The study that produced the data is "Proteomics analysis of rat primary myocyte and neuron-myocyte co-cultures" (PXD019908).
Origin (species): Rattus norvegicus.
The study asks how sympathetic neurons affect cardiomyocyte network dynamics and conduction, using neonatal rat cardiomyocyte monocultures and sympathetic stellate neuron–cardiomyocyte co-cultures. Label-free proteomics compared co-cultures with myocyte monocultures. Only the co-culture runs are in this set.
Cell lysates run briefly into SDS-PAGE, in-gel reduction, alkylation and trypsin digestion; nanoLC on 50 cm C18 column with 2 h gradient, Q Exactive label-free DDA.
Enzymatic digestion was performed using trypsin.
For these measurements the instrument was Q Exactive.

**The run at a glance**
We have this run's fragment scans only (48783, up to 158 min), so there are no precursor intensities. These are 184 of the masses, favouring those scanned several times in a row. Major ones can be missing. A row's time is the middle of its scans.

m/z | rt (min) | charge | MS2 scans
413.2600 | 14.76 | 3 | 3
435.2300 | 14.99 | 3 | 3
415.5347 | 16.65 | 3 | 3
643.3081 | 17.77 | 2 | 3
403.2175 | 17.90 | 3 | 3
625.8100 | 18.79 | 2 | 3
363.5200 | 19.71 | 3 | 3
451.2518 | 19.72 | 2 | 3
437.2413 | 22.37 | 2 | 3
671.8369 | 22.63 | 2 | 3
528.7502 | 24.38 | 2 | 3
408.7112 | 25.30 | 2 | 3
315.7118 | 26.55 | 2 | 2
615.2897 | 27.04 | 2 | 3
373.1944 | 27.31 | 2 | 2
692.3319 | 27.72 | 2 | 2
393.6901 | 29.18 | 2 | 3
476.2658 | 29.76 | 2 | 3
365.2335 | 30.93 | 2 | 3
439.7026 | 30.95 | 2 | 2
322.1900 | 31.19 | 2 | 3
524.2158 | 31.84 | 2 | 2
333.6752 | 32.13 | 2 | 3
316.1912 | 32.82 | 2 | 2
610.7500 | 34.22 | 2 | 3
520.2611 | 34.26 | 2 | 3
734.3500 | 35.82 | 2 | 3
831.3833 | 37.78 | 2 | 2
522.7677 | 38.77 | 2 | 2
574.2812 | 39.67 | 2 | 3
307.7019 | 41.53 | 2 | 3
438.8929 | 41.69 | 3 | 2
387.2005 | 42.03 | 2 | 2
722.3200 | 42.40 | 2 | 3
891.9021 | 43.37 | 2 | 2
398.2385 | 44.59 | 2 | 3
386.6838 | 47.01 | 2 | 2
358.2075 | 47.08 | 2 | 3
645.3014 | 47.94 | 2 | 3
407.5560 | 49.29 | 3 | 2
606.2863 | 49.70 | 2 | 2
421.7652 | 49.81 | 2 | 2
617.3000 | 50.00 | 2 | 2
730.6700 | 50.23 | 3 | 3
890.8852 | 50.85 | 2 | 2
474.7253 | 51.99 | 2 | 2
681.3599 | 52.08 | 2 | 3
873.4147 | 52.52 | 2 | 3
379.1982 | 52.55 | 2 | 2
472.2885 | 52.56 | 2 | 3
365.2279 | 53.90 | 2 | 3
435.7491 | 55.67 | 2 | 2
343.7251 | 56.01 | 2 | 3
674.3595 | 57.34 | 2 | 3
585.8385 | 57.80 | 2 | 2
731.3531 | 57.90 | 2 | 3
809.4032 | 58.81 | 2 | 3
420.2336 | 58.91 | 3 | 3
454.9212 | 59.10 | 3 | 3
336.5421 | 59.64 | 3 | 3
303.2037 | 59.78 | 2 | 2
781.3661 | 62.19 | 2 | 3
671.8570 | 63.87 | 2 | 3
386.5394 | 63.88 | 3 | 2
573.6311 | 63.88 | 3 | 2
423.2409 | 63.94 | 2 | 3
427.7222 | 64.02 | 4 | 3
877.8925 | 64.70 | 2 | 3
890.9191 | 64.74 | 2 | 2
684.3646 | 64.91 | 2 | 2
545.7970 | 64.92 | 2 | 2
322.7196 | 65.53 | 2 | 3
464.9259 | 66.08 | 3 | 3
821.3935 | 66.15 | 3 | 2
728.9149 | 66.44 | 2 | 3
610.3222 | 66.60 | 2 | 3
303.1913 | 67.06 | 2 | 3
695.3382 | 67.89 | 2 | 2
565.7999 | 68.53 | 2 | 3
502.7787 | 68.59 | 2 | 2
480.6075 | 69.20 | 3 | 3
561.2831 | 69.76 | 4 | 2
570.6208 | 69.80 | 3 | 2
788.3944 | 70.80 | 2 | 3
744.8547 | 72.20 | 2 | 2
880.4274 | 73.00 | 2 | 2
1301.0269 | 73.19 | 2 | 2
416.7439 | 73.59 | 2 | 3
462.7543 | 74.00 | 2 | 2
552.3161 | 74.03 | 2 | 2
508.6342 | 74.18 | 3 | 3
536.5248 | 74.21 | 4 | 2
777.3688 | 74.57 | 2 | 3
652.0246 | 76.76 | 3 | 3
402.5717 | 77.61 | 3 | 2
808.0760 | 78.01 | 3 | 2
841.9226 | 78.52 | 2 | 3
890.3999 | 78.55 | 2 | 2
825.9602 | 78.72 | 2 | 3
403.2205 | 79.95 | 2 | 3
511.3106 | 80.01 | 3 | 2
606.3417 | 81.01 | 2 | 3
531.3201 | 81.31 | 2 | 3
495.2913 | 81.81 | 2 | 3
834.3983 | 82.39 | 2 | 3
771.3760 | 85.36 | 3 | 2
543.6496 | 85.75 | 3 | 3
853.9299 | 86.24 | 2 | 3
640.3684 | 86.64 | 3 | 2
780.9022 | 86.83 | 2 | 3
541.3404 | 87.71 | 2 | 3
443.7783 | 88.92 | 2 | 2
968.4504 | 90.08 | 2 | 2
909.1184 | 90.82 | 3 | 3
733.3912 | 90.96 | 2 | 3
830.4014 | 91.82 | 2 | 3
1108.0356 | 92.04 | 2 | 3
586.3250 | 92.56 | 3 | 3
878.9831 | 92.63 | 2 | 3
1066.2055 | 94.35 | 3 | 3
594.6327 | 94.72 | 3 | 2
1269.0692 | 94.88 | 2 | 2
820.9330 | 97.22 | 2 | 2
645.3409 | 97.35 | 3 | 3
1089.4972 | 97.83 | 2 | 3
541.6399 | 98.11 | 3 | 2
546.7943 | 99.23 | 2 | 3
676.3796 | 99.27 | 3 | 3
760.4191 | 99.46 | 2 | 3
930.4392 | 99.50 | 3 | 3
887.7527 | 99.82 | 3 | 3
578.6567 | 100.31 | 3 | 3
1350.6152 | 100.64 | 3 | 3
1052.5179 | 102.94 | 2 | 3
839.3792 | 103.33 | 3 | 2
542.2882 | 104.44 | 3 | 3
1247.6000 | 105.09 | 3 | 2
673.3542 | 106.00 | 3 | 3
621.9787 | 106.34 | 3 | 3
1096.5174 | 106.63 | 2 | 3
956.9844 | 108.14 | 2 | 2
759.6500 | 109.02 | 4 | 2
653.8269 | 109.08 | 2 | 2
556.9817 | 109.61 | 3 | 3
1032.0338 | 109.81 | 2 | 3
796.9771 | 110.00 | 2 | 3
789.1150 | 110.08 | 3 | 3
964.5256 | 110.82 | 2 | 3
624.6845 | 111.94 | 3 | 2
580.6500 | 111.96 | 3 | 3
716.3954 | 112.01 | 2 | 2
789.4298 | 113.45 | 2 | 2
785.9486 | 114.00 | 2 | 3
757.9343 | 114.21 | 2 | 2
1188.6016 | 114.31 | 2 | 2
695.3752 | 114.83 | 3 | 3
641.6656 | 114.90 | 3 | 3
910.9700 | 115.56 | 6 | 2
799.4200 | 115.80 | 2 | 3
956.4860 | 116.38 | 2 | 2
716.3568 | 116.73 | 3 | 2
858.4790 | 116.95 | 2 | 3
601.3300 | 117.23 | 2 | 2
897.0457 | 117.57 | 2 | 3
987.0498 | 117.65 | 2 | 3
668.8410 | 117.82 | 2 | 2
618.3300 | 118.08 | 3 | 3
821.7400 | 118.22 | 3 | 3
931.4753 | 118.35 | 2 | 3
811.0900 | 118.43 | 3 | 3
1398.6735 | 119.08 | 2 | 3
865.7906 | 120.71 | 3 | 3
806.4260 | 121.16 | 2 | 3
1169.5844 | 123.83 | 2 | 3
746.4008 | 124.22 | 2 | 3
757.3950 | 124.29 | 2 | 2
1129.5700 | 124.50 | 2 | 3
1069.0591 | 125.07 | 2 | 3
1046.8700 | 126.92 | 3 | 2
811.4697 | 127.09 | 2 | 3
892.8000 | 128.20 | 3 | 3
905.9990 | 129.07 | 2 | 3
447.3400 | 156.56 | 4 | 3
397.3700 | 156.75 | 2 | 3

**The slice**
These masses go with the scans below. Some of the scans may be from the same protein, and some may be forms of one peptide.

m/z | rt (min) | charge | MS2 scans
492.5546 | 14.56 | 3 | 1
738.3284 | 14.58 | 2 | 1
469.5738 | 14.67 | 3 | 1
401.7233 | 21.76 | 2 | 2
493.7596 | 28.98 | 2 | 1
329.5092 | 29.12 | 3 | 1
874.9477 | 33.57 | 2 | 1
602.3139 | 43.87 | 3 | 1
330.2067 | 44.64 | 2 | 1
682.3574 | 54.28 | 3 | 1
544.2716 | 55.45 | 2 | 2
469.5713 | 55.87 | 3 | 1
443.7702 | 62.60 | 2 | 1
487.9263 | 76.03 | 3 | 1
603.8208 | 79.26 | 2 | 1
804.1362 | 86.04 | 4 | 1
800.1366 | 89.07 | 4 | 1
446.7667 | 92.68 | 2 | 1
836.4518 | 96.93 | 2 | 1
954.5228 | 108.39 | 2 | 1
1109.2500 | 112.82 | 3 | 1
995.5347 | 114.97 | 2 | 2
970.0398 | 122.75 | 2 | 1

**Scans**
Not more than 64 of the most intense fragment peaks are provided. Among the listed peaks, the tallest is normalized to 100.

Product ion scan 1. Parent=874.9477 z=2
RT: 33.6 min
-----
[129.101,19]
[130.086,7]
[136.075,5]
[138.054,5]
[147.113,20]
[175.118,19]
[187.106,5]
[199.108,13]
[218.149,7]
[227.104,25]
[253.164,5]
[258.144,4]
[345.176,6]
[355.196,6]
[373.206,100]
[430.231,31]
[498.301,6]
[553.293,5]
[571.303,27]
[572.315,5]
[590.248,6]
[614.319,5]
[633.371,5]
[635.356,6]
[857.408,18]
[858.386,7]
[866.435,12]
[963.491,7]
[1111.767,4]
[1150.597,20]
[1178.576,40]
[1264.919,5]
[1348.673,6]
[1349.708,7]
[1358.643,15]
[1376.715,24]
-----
Ion assignments: 147.113 -> y1 +K; 373.206 -> y3 +PE; 571.303 -> y5 +PT; 498.301 -> b4; 635.356 -> b5 +H; 963.491 -> b8 +EQA; 1178.576 -> b10 +SQ; 129.101 -> y1-H2O; 130.086 -> y1-NH3; 258.144 -> y2-H2O; 355.196 -> y3-H2O; 553.293 -> y5-H2O; 253.164 -> b2-NH3; 866.435 -> precursor-NH3++; 199.108 -> int PT
Best candidate: LRVEHEQASQPTPEK
Conf.: 90%
Source protein: Dystrobrevin, alpha (Dtna, A0A8I6AQU5)

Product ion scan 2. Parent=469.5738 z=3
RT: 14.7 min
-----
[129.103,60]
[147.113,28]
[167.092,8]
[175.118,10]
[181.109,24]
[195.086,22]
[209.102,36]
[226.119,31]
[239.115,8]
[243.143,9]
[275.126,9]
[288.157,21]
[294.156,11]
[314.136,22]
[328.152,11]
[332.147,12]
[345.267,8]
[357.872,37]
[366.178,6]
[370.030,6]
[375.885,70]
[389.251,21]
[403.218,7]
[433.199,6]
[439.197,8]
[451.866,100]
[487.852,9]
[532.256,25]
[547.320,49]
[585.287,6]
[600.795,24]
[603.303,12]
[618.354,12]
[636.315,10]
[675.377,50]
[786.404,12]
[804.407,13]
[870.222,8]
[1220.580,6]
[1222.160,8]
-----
Ion assignments: 147.113 -> y1 +K; 389.251 -> y3 +NK; 547.320 -> y5 +GT; 618.354 -> y6 +A; 675.377 -> y7 +G; 294.156 -> b3 +VGH; 603.303 -> b6 +HTA; 786.404 -> y8-H2O; 585.287 -> b6-H2O; 129.103 -> a2; 332.147 -> int GHH; 439.197 -> int HTAE
Best candidate: VGHHTAEGAGTNKK
Conf.: 99%
Source protein: Double-stranded RNA-binding protein Staufen homolog 1 (Stau1, Q66HP4)

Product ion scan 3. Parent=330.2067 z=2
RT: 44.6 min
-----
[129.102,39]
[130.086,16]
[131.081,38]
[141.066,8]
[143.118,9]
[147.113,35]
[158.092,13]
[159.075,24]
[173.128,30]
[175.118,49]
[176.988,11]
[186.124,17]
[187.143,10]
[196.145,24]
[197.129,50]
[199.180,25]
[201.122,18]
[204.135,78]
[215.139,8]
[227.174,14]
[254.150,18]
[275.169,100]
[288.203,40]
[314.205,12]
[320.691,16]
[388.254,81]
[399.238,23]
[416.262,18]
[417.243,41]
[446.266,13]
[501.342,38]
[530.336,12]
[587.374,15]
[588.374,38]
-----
Ion assignments: 147.113 -> y1 +K; 204.135 -> y2 +G; 275.169 -> y3 +A; 388.254 -> y4 +L; 501.342 -> y5 +L; 588.374 -> y6 +S; 159.075 -> b2 +AS; 129.102 -> y1-H2O; 130.086 -> y1-NH3; 186.124 -> y2-H2O; 141.066 -> b2-H2O; 254.150 -> b3-H2O; 131.081 -> a2; 173.128 -> int SL-CO; 199.180 -> int LL-CO; 201.122 -> int SL; 227.174 -> int LL; 314.205 -> int SLL
Best candidate: ASLLAGK
Conf.: 99%
Source protein: Acyl-coenzyme A thioesterase 2, mitochondrial (Acot2, O55171) (or a close relative)

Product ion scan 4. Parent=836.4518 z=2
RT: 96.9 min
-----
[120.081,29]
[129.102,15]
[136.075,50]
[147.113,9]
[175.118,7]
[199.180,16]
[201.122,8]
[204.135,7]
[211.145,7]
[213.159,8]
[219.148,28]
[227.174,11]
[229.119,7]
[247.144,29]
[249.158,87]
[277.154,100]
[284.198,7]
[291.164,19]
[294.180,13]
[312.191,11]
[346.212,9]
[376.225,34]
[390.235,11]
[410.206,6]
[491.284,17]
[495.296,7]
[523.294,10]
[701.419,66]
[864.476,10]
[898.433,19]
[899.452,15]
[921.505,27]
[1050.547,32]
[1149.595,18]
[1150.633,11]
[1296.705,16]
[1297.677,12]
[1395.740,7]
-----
Ion assignments: 147.113 -> y1 +K; 204.135 -> y2 +G; 291.164 -> y3 +S; 390.235 -> y4 +V; 491.284 -> y5 +T; 701.419 -> y7 +PL; 864.476 -> y8 +Y; 921.505 -> y9 +G; 1050.547 -> y10 +E; 1395.740 -> y13 +VFV; 277.154 -> b2 +YI; 376.225 -> b3 +V; 523.294 -> b4 +F; 129.102 -> y1-H2O; 249.158 -> a2; 495.296 -> a4; 201.122 -> int TV; 211.145 -> int PL; 213.159 -> int IV; 219.148 -> int VF-CO; 229.119 -> int VE; 247.144 -> int VF; 294.180 -> int PLT-H2O; 312.191 -> int PLT; 346.212 -> int VFV; 120.081 -> Imm-F; 136.075 -> Imm-Y
Best candidate: YIVFVEGYPLTVSGK
Conf.: 99%
Source protein: Medium-chain acyl-CoA ligase ACSF2, mitochondrial (Acsf2, Q499N5)

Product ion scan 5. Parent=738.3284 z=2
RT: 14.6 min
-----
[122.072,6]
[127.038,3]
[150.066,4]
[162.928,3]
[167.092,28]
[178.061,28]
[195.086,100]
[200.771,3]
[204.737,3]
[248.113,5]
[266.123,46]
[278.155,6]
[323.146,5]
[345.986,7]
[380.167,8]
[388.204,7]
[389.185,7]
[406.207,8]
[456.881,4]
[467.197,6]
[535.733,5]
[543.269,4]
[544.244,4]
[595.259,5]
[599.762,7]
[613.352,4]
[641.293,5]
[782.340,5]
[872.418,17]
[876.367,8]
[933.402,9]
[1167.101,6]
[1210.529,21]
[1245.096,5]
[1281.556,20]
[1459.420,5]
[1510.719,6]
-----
Ion assignments: 278.155 -> y2 +MK; 406.207 -> y3 +Q; 543.269 -> y4 +H; 872.418 -> y7 +SNQ; 1210.529 -> y11; 1281.556 -> y12 +A; 641.293 -> y12++; 195.086 -> b2 +GH; 266.123 -> b3 +A; 323.146 -> b4 +G; 380.167 -> b5 +G; 467.197 -> b6 +S; 933.402 -> b10; 535.733 -> b11++ +H; 599.762 -> b12++ +Q; 388.204 -> y3-H2O; 389.185 -> y3-NH3; 248.113 -> b3-H2O; 167.092 -> a2
Best candidate: GHAGGSHSNQHQMK
Conf.: 99%
Source protein: Dystrobrevin, alpha (Dtna, A0A8I6AQU5)

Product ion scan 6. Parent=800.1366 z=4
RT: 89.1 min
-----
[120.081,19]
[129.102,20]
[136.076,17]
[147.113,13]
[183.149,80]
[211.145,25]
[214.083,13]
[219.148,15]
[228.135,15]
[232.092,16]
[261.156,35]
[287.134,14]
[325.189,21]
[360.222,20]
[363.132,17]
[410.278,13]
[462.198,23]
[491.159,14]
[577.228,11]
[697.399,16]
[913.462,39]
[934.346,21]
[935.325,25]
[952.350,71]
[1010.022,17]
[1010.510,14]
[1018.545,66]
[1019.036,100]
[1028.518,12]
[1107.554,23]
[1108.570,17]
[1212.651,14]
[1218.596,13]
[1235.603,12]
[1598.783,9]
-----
Ion assignments: 147.113 -> y1 +K; 261.156 -> y2 +N; 360.222 -> y3 +V; 697.399 -> y6 +SHL; 913.462 -> y8 +TD; 1107.554 -> y10 +GH; 1235.603 -> y11 +Q; 1598.783 -> y14 +SYI; 232.092 -> b3 +SSG; 363.132 -> b4 +M; 462.198 -> b5 +V; 577.228 -> b6 +D; 952.350 -> b9 +C(cam)TN; 129.102 -> y1-H2O; 1218.596 -> y11-NH3; 1010.022 -> y19-NH3++; 214.083 -> b3-H2O; 934.346 -> b9-H2O; 935.325 -> b9-NH3; 183.149 -> int PL-CO; 211.145 -> int PL; 228.135 -> int IGG; 325.189 -> int NPL; 136.076 -> Imm-Y
Best candidate: SSGMVDC(cam)TNPLPIGGLSYIQGHTDSHLVNK
Conf.: 90%
Source protein: Medium-chain acyl-CoA ligase ACSF2, mitochondrial (Acsf2, Q499N5)

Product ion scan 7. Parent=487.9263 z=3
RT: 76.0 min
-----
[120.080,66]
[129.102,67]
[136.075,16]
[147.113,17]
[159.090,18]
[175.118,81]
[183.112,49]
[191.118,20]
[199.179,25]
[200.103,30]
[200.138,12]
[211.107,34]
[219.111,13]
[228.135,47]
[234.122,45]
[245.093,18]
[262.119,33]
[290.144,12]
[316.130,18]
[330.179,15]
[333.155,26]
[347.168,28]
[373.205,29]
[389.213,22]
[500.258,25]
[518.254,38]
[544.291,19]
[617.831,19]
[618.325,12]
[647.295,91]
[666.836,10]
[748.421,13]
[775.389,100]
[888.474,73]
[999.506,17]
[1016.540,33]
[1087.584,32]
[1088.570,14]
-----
Ion assignments: 175.118 -> y1 +R; 290.144 -> y2 +D; 389.213 -> y3 +V; 518.254 -> y4 +E; 647.295 -> y5 +E; 775.389 -> y6 +K; 888.474 -> y7 +L; 1016.540 -> y8 +Q; 1087.584 -> y9 +A; 544.291 -> y9++; 617.831 -> y10++ +F; 228.135 -> b2 +LN; 999.506 -> y8-NH3; 500.258 -> y8-NH3++; 211.107 -> b2-NH3; 200.138 -> a2; 191.118 -> int FA-CO; 200.103 -> int AQ; 219.111 -> int FA; 234.122 -> int NF-CO; 262.119 -> int NF; 333.155 -> int NFA; 347.168 -> int FAQ; 120.080 -> Imm-F
Best candidate: LNFAQLKEEVDR
Conf.: 99%
Source protein: Medium-chain acyl-CoA ligase ACSF2, mitochondrial (Acsf2, Q499N5)

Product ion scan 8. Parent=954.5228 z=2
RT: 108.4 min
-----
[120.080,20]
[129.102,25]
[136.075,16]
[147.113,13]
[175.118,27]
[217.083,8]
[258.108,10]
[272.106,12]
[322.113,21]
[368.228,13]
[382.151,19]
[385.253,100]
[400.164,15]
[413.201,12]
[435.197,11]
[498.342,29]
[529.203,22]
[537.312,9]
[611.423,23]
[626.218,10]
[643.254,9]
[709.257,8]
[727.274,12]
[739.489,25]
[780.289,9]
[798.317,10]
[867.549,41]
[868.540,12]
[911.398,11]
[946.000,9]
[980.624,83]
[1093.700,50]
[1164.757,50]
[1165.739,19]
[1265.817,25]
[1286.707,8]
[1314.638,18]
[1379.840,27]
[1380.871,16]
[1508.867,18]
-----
Ion assignments: 175.118 -> y1 +R; 385.253 -> y3 +PL; 498.342 -> y4 +L; 611.423 -> y5 +L; 739.489 -> y6 +Q; 867.549 -> y7 +Q; 980.624 -> y8 +L; 1093.700 -> y9 +I; 1164.757 -> y10 +A; 1265.817 -> y11 +T; 1379.840 -> y12 +N; 1508.867 -> y13 +E; 272.106 -> b2 +C(pyrocam)K; 400.164 -> b3 +Q; 529.203 -> b4 +E; 643.254 -> b5 +N; 368.228 -> y3-NH3; 382.151 -> b3-H2O; 626.218 -> b5-NH3; 727.274 -> b6-NH3; 798.317 -> b7-NH3; 911.398 -> b8-NH3; 946.000 -> precursor-NH3++; 258.108 -> int QE
Best candidate: C(pyrocam)KQENTAILQQLLPLR
Conf.: 75%
Source protein: Neurolysin, mitochondrial (Nln, P42676), if the peptide is right

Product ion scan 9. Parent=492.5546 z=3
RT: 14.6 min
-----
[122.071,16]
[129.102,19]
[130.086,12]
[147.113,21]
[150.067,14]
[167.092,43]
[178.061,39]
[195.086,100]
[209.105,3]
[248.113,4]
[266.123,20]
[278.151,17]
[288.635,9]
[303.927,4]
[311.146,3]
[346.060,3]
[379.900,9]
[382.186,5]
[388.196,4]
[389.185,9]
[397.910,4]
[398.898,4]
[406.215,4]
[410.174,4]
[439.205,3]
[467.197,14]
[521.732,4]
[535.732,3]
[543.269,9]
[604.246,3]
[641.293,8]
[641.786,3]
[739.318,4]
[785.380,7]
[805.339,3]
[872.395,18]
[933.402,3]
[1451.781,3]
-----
The same neutral mass as scan 5, at another charge and at about the same time. Shared peaks include scan 5's b3, b6, b10, b11++, y2, y3, y4 and y12++.
Ion assignments: 147.113 -> y1 +K; 278.151 -> y2 +M; 406.215 -> y3 +Q; 543.269 -> y4 +H; 785.380 -> y6 +NQ; 872.395 -> y7 +S; 641.293 -> y12++; 195.086 -> b2 +GH; 266.123 -> b3 +A; 467.197 -> b6 +GGS; 805.339 -> b9 +HSN; 933.402 -> b10 +Q; 535.732 -> b11++ +H; 129.102 -> y1-H2O; 130.086 -> y1-NH3; 389.185 -> y3-NH3; 248.113 -> b3-H2O; 167.092 -> a2; 439.205 -> a6; 209.105 -> int HA
Best candidate: GHAGGSHSNQHQMK
Conf.: 99%
Source protein: Dystrobrevin, alpha (Dtna, A0A8I6AQU5)

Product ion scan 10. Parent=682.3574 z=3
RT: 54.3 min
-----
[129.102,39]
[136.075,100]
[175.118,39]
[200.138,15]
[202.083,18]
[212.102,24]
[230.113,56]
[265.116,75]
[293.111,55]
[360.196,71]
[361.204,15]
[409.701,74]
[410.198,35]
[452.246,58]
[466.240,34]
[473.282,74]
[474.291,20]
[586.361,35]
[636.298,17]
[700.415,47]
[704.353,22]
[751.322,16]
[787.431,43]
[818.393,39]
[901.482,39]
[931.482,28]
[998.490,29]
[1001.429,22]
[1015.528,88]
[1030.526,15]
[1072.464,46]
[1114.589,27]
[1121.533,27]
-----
Ion assignments: 175.118 -> y1 +R; 360.196 -> y3 +GQ; 473.282 -> y4 +I; 586.361 -> y5 +L; 700.415 -> y6 +N; 787.431 -> y7 +S; 901.482 -> y8 +N; 1015.528 -> y9 +N; 1114.589 -> y10 +V; 230.113 -> b3 +GAT; 704.353 -> b7; 818.393 -> b8 +N; 409.701 -> b8++; 931.482 -> b9 +I; 466.240 -> b9++; 1030.526 -> b10 +V; 998.490 -> y9-NH3; 212.102 -> b3-H2O; 202.083 -> int NS
Best candidate: GATLSHHNIVNNSNLIGQR
Conf.: 99%
Source protein: Medium-chain acyl-CoA ligase ACSF2, mitochondrial (Acsf2, Q499N5)

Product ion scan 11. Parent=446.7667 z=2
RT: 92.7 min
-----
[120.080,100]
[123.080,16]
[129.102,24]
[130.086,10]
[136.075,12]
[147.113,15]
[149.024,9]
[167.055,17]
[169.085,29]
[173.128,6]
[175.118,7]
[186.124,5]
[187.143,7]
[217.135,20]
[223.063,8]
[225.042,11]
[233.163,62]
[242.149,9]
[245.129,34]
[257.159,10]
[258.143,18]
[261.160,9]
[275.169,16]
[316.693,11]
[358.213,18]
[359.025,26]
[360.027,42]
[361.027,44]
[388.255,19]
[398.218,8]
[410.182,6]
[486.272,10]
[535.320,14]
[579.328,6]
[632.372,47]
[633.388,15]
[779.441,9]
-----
Ion assignments: 147.113 -> y1 +K; 275.169 -> y2 +Q; 388.255 -> y3 +L; 535.320 -> y4 +F; 632.372 -> y5 +P; 316.693 -> y5++; 779.441 -> y6 +F; 261.160 -> b2 +LF; 358.213 -> b3 +P; 129.102 -> y1-H2O; 130.086 -> y1-NH3; 257.159 -> y2-H2O; 258.143 -> y2-NH3; 233.163 -> a2; 217.135 -> int FP-CO; 242.149 -> int LQ; 245.129 -> int FP; 486.272 -> int PFLQ; 120.080 -> Imm-F
Best candidate: LFPFLQK
Conf.: 50%
Competing matches: LFPFIQK, 50%
Source protein: Endothelin-1 receptor (Ednra, P26684)

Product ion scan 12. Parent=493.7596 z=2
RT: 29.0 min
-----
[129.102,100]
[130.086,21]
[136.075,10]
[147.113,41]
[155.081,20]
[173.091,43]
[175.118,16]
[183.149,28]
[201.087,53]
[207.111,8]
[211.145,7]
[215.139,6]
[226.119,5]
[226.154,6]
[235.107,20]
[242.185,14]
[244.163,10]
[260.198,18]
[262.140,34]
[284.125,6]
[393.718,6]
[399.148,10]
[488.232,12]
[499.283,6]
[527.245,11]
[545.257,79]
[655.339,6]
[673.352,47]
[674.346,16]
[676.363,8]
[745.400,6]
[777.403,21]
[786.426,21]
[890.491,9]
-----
Ion assignments: 147.113 -> y1 +K; 262.140 -> y2 +D; 488.232 -> y4 +PE; 545.257 -> y5 +G; 673.352 -> y6 +K; 786.426 -> y7 +I; 393.718 -> y7++; 201.087 -> b2 +AE; 499.283 -> b5 +IKG; 129.102 -> y1-H2O; 130.086 -> y1-NH3; 527.245 -> y5-H2O; 655.339 -> y6-H2O; 173.091 -> a2; 155.081 -> int GP; 242.185 -> int IK; 284.125 -> int GPE; 399.148 -> int GPED
Best candidate: AEIKGPEDK
Conf.: 99%
Source protein: ATP synthase F(1) complex subunit gamma, mitochondrial (Atp5f1c, P35435)

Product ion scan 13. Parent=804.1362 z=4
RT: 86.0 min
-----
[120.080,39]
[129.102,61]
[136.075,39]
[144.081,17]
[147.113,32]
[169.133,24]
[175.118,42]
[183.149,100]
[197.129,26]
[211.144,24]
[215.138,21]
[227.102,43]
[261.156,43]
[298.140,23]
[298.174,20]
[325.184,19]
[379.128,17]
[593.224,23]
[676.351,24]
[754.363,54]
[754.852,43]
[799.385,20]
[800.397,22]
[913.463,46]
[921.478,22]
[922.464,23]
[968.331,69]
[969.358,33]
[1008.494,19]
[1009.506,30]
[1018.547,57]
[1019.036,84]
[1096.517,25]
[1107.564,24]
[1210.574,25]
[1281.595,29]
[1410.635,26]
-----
Relative to scan 6, the neutral mass is about 16.00 Da heavier. Shared peaks include that scan's y1, y2, y8 and y10. Shifted by that mass: scan 6's b4 to 379.128, b6 to 593.224, b9 to 968.331.
Ion assignments: 147.113 -> y1 +K; 261.156 -> y2 +N; 913.463 -> y8; 1107.564 -> y10 +GH; 1018.547 -> y19++; 379.128 -> b4; 593.224 -> b6 +VD; 968.331 -> b9 +C(cam)TN; 129.102 -> y1-H2O; 136.075 -> Imm-Y
Best candidate: SSGM(ox)VDC(cam)TNPLPIGGLSYIQGHTDSHLVNK
Conf.: 90%
Source protein: Medium-chain acyl-CoA ligase ACSF2, mitochondrial (Acsf2, Q499N5)

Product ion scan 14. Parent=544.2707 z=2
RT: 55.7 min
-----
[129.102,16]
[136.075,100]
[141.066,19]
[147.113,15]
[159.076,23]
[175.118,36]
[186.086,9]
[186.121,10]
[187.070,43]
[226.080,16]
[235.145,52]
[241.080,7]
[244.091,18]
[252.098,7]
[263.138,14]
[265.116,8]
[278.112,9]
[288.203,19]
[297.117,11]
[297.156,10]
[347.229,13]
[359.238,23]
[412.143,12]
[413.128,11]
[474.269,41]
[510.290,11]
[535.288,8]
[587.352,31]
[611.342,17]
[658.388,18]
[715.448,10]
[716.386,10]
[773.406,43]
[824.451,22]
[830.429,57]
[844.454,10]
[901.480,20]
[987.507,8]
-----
Ion assignments: 175.118 -> y1 +R; 359.238 -> y3 +LA; 474.269 -> y4 +D; 587.352 -> y5 +L; 716.386 -> y6 +E; 773.406 -> y7 +G; 830.429 -> y8 +G; 901.480 -> y9 +A; 187.070 -> b2 +AD; 297.117 -> b4-H2O; 159.076 -> a2; 186.086 -> int AGG; 244.091 -> int DAG
Best candidate: ADAGGELDLAR
Conf.: 99%
Source protein: Acyl-coenzyme A thioesterase 2, mitochondrial (Acot2, O55171)

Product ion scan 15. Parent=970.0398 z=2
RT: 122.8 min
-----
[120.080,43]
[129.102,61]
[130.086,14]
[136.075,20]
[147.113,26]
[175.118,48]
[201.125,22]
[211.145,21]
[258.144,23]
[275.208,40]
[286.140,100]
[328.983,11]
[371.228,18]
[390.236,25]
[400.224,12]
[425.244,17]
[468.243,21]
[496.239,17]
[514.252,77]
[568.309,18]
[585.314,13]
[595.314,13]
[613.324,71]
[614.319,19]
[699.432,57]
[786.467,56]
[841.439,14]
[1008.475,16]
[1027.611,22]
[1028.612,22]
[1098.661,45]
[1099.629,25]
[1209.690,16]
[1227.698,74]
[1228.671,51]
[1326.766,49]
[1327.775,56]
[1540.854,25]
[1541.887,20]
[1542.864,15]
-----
Ion assignments: 147.113 -> y1 +K; 275.208 -> y2 +K; 390.236 -> y3 +D; 699.432 -> y6 +PLV; 786.467 -> y7 +S; 1027.611 -> y9 +LQ; 1098.661 -> y10 +A; 1227.698 -> y11 +E; 1326.766 -> y12 +V; 1540.854 -> y14 +DV; 286.140 -> b3 +DGL; 514.252 -> b5 +LD; 613.324 -> b6 +V; 841.439 -> b8 +VE; 129.102 -> y1-H2O; 130.086 -> y1-NH3; 1209.690 -> y11-H2O; 496.239 -> b5-H2O; 595.314 -> b6-H2O; 258.144 -> a3; 211.145 -> int PL; 425.244 -> int PLVD; 1028.612 -> y9 13C; 1327.775 -> y12 13C
Best candidate: DGLLDVVEALQSPLVDKK
Conf.: 99%
Source protein: Acyl-coenzyme A thioesterase 2, mitochondrial (Acot2, O55171)

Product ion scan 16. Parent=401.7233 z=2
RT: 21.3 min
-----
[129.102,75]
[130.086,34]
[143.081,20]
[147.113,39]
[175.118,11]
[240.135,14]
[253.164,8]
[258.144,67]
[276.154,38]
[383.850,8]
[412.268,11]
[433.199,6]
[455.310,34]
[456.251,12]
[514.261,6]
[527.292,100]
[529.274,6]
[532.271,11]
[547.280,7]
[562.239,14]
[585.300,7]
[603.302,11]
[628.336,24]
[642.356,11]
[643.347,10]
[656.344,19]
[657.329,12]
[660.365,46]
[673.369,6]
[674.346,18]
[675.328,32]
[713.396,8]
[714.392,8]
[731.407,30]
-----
Ion assignments: 147.113 -> y1 +K; 276.154 -> y2 +E; 547.280 -> y4 +RD; 660.365 -> y5 +L; 731.407 -> y6 +A; 143.081 -> b2 +AA; 412.268 -> b4 +LR; 527.292 -> b5 +D; 656.344 -> b6 +E; 129.102 -> y1-H2O; 130.086 -> y1-NH3; 258.144 -> y2-H2O; 529.274 -> y4-H2O; 642.356 -> y5-H2O; 643.347 -> y5-NH3; 713.396 -> y6-H2O; 628.336 -> a6; 514.261 -> int LRDE
Best candidate: AALRDEK
Conf.: 99%
Source protein: Acyl-coenzyme A thioesterase 2, mitochondrial (Acot2, O55171) (or a close relative)

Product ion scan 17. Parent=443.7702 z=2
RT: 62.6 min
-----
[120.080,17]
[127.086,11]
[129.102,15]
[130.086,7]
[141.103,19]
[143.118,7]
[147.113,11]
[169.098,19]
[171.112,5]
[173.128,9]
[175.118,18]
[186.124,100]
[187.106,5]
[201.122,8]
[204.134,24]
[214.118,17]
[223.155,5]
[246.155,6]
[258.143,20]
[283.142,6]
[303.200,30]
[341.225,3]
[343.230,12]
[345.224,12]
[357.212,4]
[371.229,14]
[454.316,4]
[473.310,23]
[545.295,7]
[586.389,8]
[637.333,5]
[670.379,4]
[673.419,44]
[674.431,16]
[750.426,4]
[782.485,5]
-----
Ion assignments: 147.113 -> y1 +K; 204.134 -> y2 +G; 303.200 -> y3 +V; 473.310 -> y5 +GI; 586.389 -> y6 +I; 673.419 -> y7 +S; 214.118 -> b2 +NV; 129.102 -> y1-H2O; 130.086 -> y1-NH3; 187.106 -> y2-NH3; 283.142 -> b3-H2O; 186.124 -> a2; 143.118 -> int IG-CO; 171.112 -> int IG; 173.128 -> int SI-CO; 201.122 -> int SI; 258.143 -> int SIG; 357.212 -> int VSIG; 371.229 -> int SIGI
Best candidate: NVSIGIVGK
Conf.: 99%
Source protein: Proteasome subunit alpha type-1 (Psma1, P18420)

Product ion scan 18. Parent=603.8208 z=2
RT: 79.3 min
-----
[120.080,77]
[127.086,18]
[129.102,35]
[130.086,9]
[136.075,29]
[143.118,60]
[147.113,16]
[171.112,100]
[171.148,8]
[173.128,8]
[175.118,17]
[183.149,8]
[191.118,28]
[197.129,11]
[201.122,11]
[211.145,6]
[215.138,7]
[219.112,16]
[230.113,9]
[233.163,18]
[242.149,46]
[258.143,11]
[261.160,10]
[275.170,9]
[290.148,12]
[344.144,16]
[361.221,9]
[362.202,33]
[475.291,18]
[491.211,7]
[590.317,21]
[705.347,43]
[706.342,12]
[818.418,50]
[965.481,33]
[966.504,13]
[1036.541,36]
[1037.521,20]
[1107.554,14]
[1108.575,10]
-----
Ion assignments: 147.113 -> y1 +K; 275.170 -> y2 +Q; 362.202 -> y3 +S; 475.291 -> y4 +L; 590.317 -> y5 +D; 705.347 -> y6 +D; 818.418 -> y7 +L; 965.481 -> y8 +F; 1036.541 -> y9 +A; 1107.554 -> y10 +A; 171.112 -> b2 +VA; 242.149 -> b3 +A; 129.102 -> y1-H2O; 130.086 -> y1-NH3; 258.143 -> y2-NH3; 143.118 -> a2; 173.128 -> int LS-CO; 191.118 -> int AF-CO; 201.122 -> int LS; 219.112 -> int AF; 233.163 -> int FL-CO; 261.160 -> int FL; 290.148 -> int AAF; 344.144 -> int LDD; 491.211 -> int FLDD; 120.080 -> Imm-F
Best candidate: VAAFLDDLSQK
Conf.: 99%
Source protein: Neurolysin, mitochondrial (Nln, P42676)

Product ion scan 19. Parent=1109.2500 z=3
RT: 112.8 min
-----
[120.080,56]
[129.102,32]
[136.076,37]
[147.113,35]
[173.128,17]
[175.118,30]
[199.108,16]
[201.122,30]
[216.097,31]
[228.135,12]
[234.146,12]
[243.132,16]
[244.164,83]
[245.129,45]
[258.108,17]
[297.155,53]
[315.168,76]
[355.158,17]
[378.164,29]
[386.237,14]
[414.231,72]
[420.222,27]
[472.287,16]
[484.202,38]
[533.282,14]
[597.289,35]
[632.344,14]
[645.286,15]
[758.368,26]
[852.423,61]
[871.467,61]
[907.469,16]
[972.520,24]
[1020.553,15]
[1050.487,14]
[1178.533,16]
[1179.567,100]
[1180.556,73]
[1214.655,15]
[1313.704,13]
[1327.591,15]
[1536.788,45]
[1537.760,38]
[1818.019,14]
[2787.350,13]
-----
Ion assignments: 147.113 -> y1 +K; 234.146 -> y2 +S; 420.222 -> y3 +W; 852.423 -> y7; 1179.567 -> y10 +PTE; 1536.788 -> y13 +PFL; 201.122 -> b2 +VT; 315.168 -> b3 +N; 414.231 -> b4 +V; 129.102 -> y1-H2O; 297.155 -> b3-H2O; 173.128 -> a2; 386.237 -> a4; 199.108 -> int PT; 216.097 -> int TN; 228.135 -> int VQ; 245.129 -> int PF; 533.282 -> int PAVHQ; 597.289 -> int PTEPTA; 120.080 -> Imm-F; 136.076 -> Imm-Y
Best candidate: VTNVVQQLPAVHQVFQPFLPTEPTAYWSK isolated at M+1
Conf.: 80%
Source protein: Huntingtin (Htt, P51111), if the peptide is right

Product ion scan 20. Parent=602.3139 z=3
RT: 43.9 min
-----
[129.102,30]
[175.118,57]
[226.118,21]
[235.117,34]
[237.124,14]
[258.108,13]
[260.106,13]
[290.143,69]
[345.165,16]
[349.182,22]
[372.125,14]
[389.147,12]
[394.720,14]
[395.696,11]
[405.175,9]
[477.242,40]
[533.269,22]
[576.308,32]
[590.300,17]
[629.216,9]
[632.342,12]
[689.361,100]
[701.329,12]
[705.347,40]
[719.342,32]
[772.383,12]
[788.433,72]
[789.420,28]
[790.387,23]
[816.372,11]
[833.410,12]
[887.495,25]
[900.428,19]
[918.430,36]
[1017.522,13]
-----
Ion assignments: 175.118 -> y1 +R; 290.143 -> y2 +D; 405.175 -> y3 +D; 533.269 -> y4 +K; 632.342 -> y5 +V; 689.361 -> y6 +G; 788.433 -> y7 +V; 394.720 -> y7++; 887.495 -> y8 +V; 235.117 -> b2 +HP; 590.300 -> b5 +QVQ; 719.342 -> b6 +E; 790.387 -> b7 +A; 395.696 -> b7++; 918.430 -> b8 +Q; 1017.522 -> b9 +V; 345.165 -> b3-H2O; 701.329 -> b6-H2O; 772.383 -> b7-H2O; 900.428 -> b8-H2O; 226.118 -> int PQ; 258.108 -> int QE
Best candidate: HPQVQEAQVVGVKDDR
Conf.: 99%
Source protein: Medium-chain acyl-CoA ligase ACSF2, mitochondrial (Acsf2, Q499N5)

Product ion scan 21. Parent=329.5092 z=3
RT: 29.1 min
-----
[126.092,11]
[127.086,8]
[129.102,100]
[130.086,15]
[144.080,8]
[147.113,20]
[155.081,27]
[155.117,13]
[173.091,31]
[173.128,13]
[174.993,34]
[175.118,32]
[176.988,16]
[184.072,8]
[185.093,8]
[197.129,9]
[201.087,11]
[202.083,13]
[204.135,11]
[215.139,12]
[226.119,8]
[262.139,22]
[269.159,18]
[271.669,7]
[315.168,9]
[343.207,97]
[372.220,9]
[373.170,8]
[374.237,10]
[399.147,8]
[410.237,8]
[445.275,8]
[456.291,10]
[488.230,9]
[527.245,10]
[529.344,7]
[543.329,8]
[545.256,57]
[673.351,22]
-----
Same neutral mass as scan 12, at another charge and at about the same time. Shared peaks include scan 12's b2, y1, y2, y4, y5 and y6.
Ion assignments: 147.113 -> y1 +K; 262.139 -> y2 +D; 488.230 -> y4 +PE; 545.256 -> y5 +G; 673.351 -> y6 +K; 201.087 -> b2 +AE; 129.102 -> y1-H2O; 130.086 -> y1-NH3; 373.170 -> y3-H2O; 527.245 -> y5-H2O; 173.091 -> a2; 399.147 -> int GPED
Best candidate: AEIKGPEDK
Conf.: 99%
Source protein: ATP synthase F(1) complex subunit gamma, mitochondrial (Atp5f1c, P35435)

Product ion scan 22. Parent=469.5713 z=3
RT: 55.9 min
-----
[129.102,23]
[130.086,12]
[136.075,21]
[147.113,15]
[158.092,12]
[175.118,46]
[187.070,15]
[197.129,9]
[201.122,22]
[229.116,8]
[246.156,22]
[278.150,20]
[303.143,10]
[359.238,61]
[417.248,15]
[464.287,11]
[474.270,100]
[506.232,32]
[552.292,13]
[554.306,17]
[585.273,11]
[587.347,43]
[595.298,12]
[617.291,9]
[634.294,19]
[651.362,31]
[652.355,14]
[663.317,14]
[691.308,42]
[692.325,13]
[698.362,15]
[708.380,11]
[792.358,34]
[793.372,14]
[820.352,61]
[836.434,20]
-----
Against scan 14, this peptide measures about 319.17 Da heavier. Shared peaks include scan 14's y1, y3 and y5. Shifted by that mass: scan 14's b2 to 506.232 (b4 here).
Ion assignments: 175.118 -> y1 +R; 246.156 -> y2 +A; 359.238 -> y3 +L; 587.347 -> y5 +LD; 506.232 -> b4; 634.294 -> b6 +AG; 691.308 -> b7 +G; 820.352 -> b8 +E; 158.092 -> y1-NH3; 303.143 -> b2-NH3; 663.317 -> a7; 792.358 -> a8; 187.070 -> int AD; 201.122 -> int LD-CO; 229.116 -> int LD; 136.075 -> Imm-Y
Best candidate: YRADAGGELDLAR
Conf.: 99%
Source protein: Acyl-coenzyme A thioesterase 2, mitochondrial (Acot2, O55171)

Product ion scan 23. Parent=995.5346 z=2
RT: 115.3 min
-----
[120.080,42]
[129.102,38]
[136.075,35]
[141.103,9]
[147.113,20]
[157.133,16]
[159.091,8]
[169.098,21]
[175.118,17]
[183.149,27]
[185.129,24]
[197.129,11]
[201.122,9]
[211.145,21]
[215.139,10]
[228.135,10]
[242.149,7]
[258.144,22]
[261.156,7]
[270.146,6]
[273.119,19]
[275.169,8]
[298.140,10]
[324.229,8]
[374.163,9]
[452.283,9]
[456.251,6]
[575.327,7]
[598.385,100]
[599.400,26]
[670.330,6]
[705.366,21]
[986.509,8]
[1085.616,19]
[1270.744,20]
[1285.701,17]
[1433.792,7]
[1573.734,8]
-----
Ion assignments: 147.113 -> y1 +K; 275.169 -> y2 +Q; 598.385 -> y5 +PLL; 1085.616 -> y9; 1285.701 -> y11 +SL; 185.129 -> b2 +AL; 705.366 -> b7; 129.102 -> y1-H2O; 258.144 -> y2-NH3; 157.133 -> a2; 183.149 -> int IP-CO; 197.129 -> int LT-H2O; 201.122 -> int SL; 211.145 -> int IP; 215.139 -> int LT; 242.149 -> int LQ; 273.119 -> int TGN; 324.229 -> int IPL; 452.283 -> int PLLQ; 120.080 -> Imm-F
Best candidate: ALTGNTFSLVDC(cam)IPLLQK
Conf.: 90%
Source protein: Huntingtin (Htt, P51111)

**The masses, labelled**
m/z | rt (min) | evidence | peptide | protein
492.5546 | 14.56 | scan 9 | GHAGGSHSNQHQMK | Dtna
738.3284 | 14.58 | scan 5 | GHAGGSHSNQHQMK | Dtna
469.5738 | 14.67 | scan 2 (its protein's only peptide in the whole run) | VGHHTAEGAGTNKK | Stau1 (rests on one peptide)
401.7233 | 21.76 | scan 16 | AALRDEK | Acot2 (or a close relative)
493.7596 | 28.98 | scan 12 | AEIKGPEDK | Atp5f1c
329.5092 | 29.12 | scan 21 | AEIKGPEDK | Atp5f1c
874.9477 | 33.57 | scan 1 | LRVEHEQASQPTPEK | Dtna
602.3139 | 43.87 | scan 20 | HPQVQEAQVVGVKDDR | Acsf2
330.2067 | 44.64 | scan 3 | ASLLAGK | Acot2 (or a close relative)
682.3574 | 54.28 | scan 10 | GATLSHHNIVNNSNLIGQR | Acsf2
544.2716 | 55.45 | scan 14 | ADAGGELDLAR | Acot2
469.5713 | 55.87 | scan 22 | YRADAGGELDLAR | Acot2
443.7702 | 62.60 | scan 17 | NVSIGIVGK | Psma1
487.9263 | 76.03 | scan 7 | LNFAQLKEEVDR | Acsf2
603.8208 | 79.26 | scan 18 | VAAFLDDLSQK | Nln
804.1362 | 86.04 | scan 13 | SSGM(ox)VDC(cam)TNPLPIGGLSYIQGHTDSHLVNK | Acsf2
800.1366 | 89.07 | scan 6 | SSGMVDC(cam)TNPLPIGGLSYIQGHTDSHLVNK | Acsf2
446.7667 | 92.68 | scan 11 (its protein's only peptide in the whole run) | LFPFLQK (I or L uncertain) | Ednra (rests on one peptide)
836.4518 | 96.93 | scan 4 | YIVFVEGYPLTVSGK | Acsf2
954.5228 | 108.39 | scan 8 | C(pyrocam)KQENTAILQQLLPLR (uncertain) | Nln, if the peptide is right
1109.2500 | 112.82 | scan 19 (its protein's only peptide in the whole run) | VTNVVQQLPAVHQVFQPFLPTEPTAYWSK isolated at M+1 (uncertain) | Htt, if the peptide is right (rests on one peptide)
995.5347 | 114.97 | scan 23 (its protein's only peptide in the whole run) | ALTGNTFSLVDC(cam)IPLLQK | Htt (rests on one peptide)
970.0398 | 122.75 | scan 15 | DGLLDVVEALQSPLVDKK | Acot2

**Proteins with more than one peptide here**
- Scans 1, 5 and 9: 2 peptides of Dystrobrevin, alpha (Dtna, A0A8I6AQU5). These scans cover residues 274-287 and 490-504 of its 780 residues.
- Scans 3, 14, 15, 16 and 22: 5 peptides of Acyl-coenzyme A thioesterase 2, mitochondrial (Acot2, O55171). These scans cover residues 77-83, 93-105, 216-222 and 328-345 of its 453 residues. 2 of the peptides could also come from a close relative.
- Scans 4, 6, 7, 10, 13 and 20: 5 peptides of Medium-chain acyl-CoA ligase ACSF2, mitochondrial (Acsf2, Q499N5). These scans cover residues 43-72, 100-111, 272-290, 532-547 and 585-599 of its 615 residues.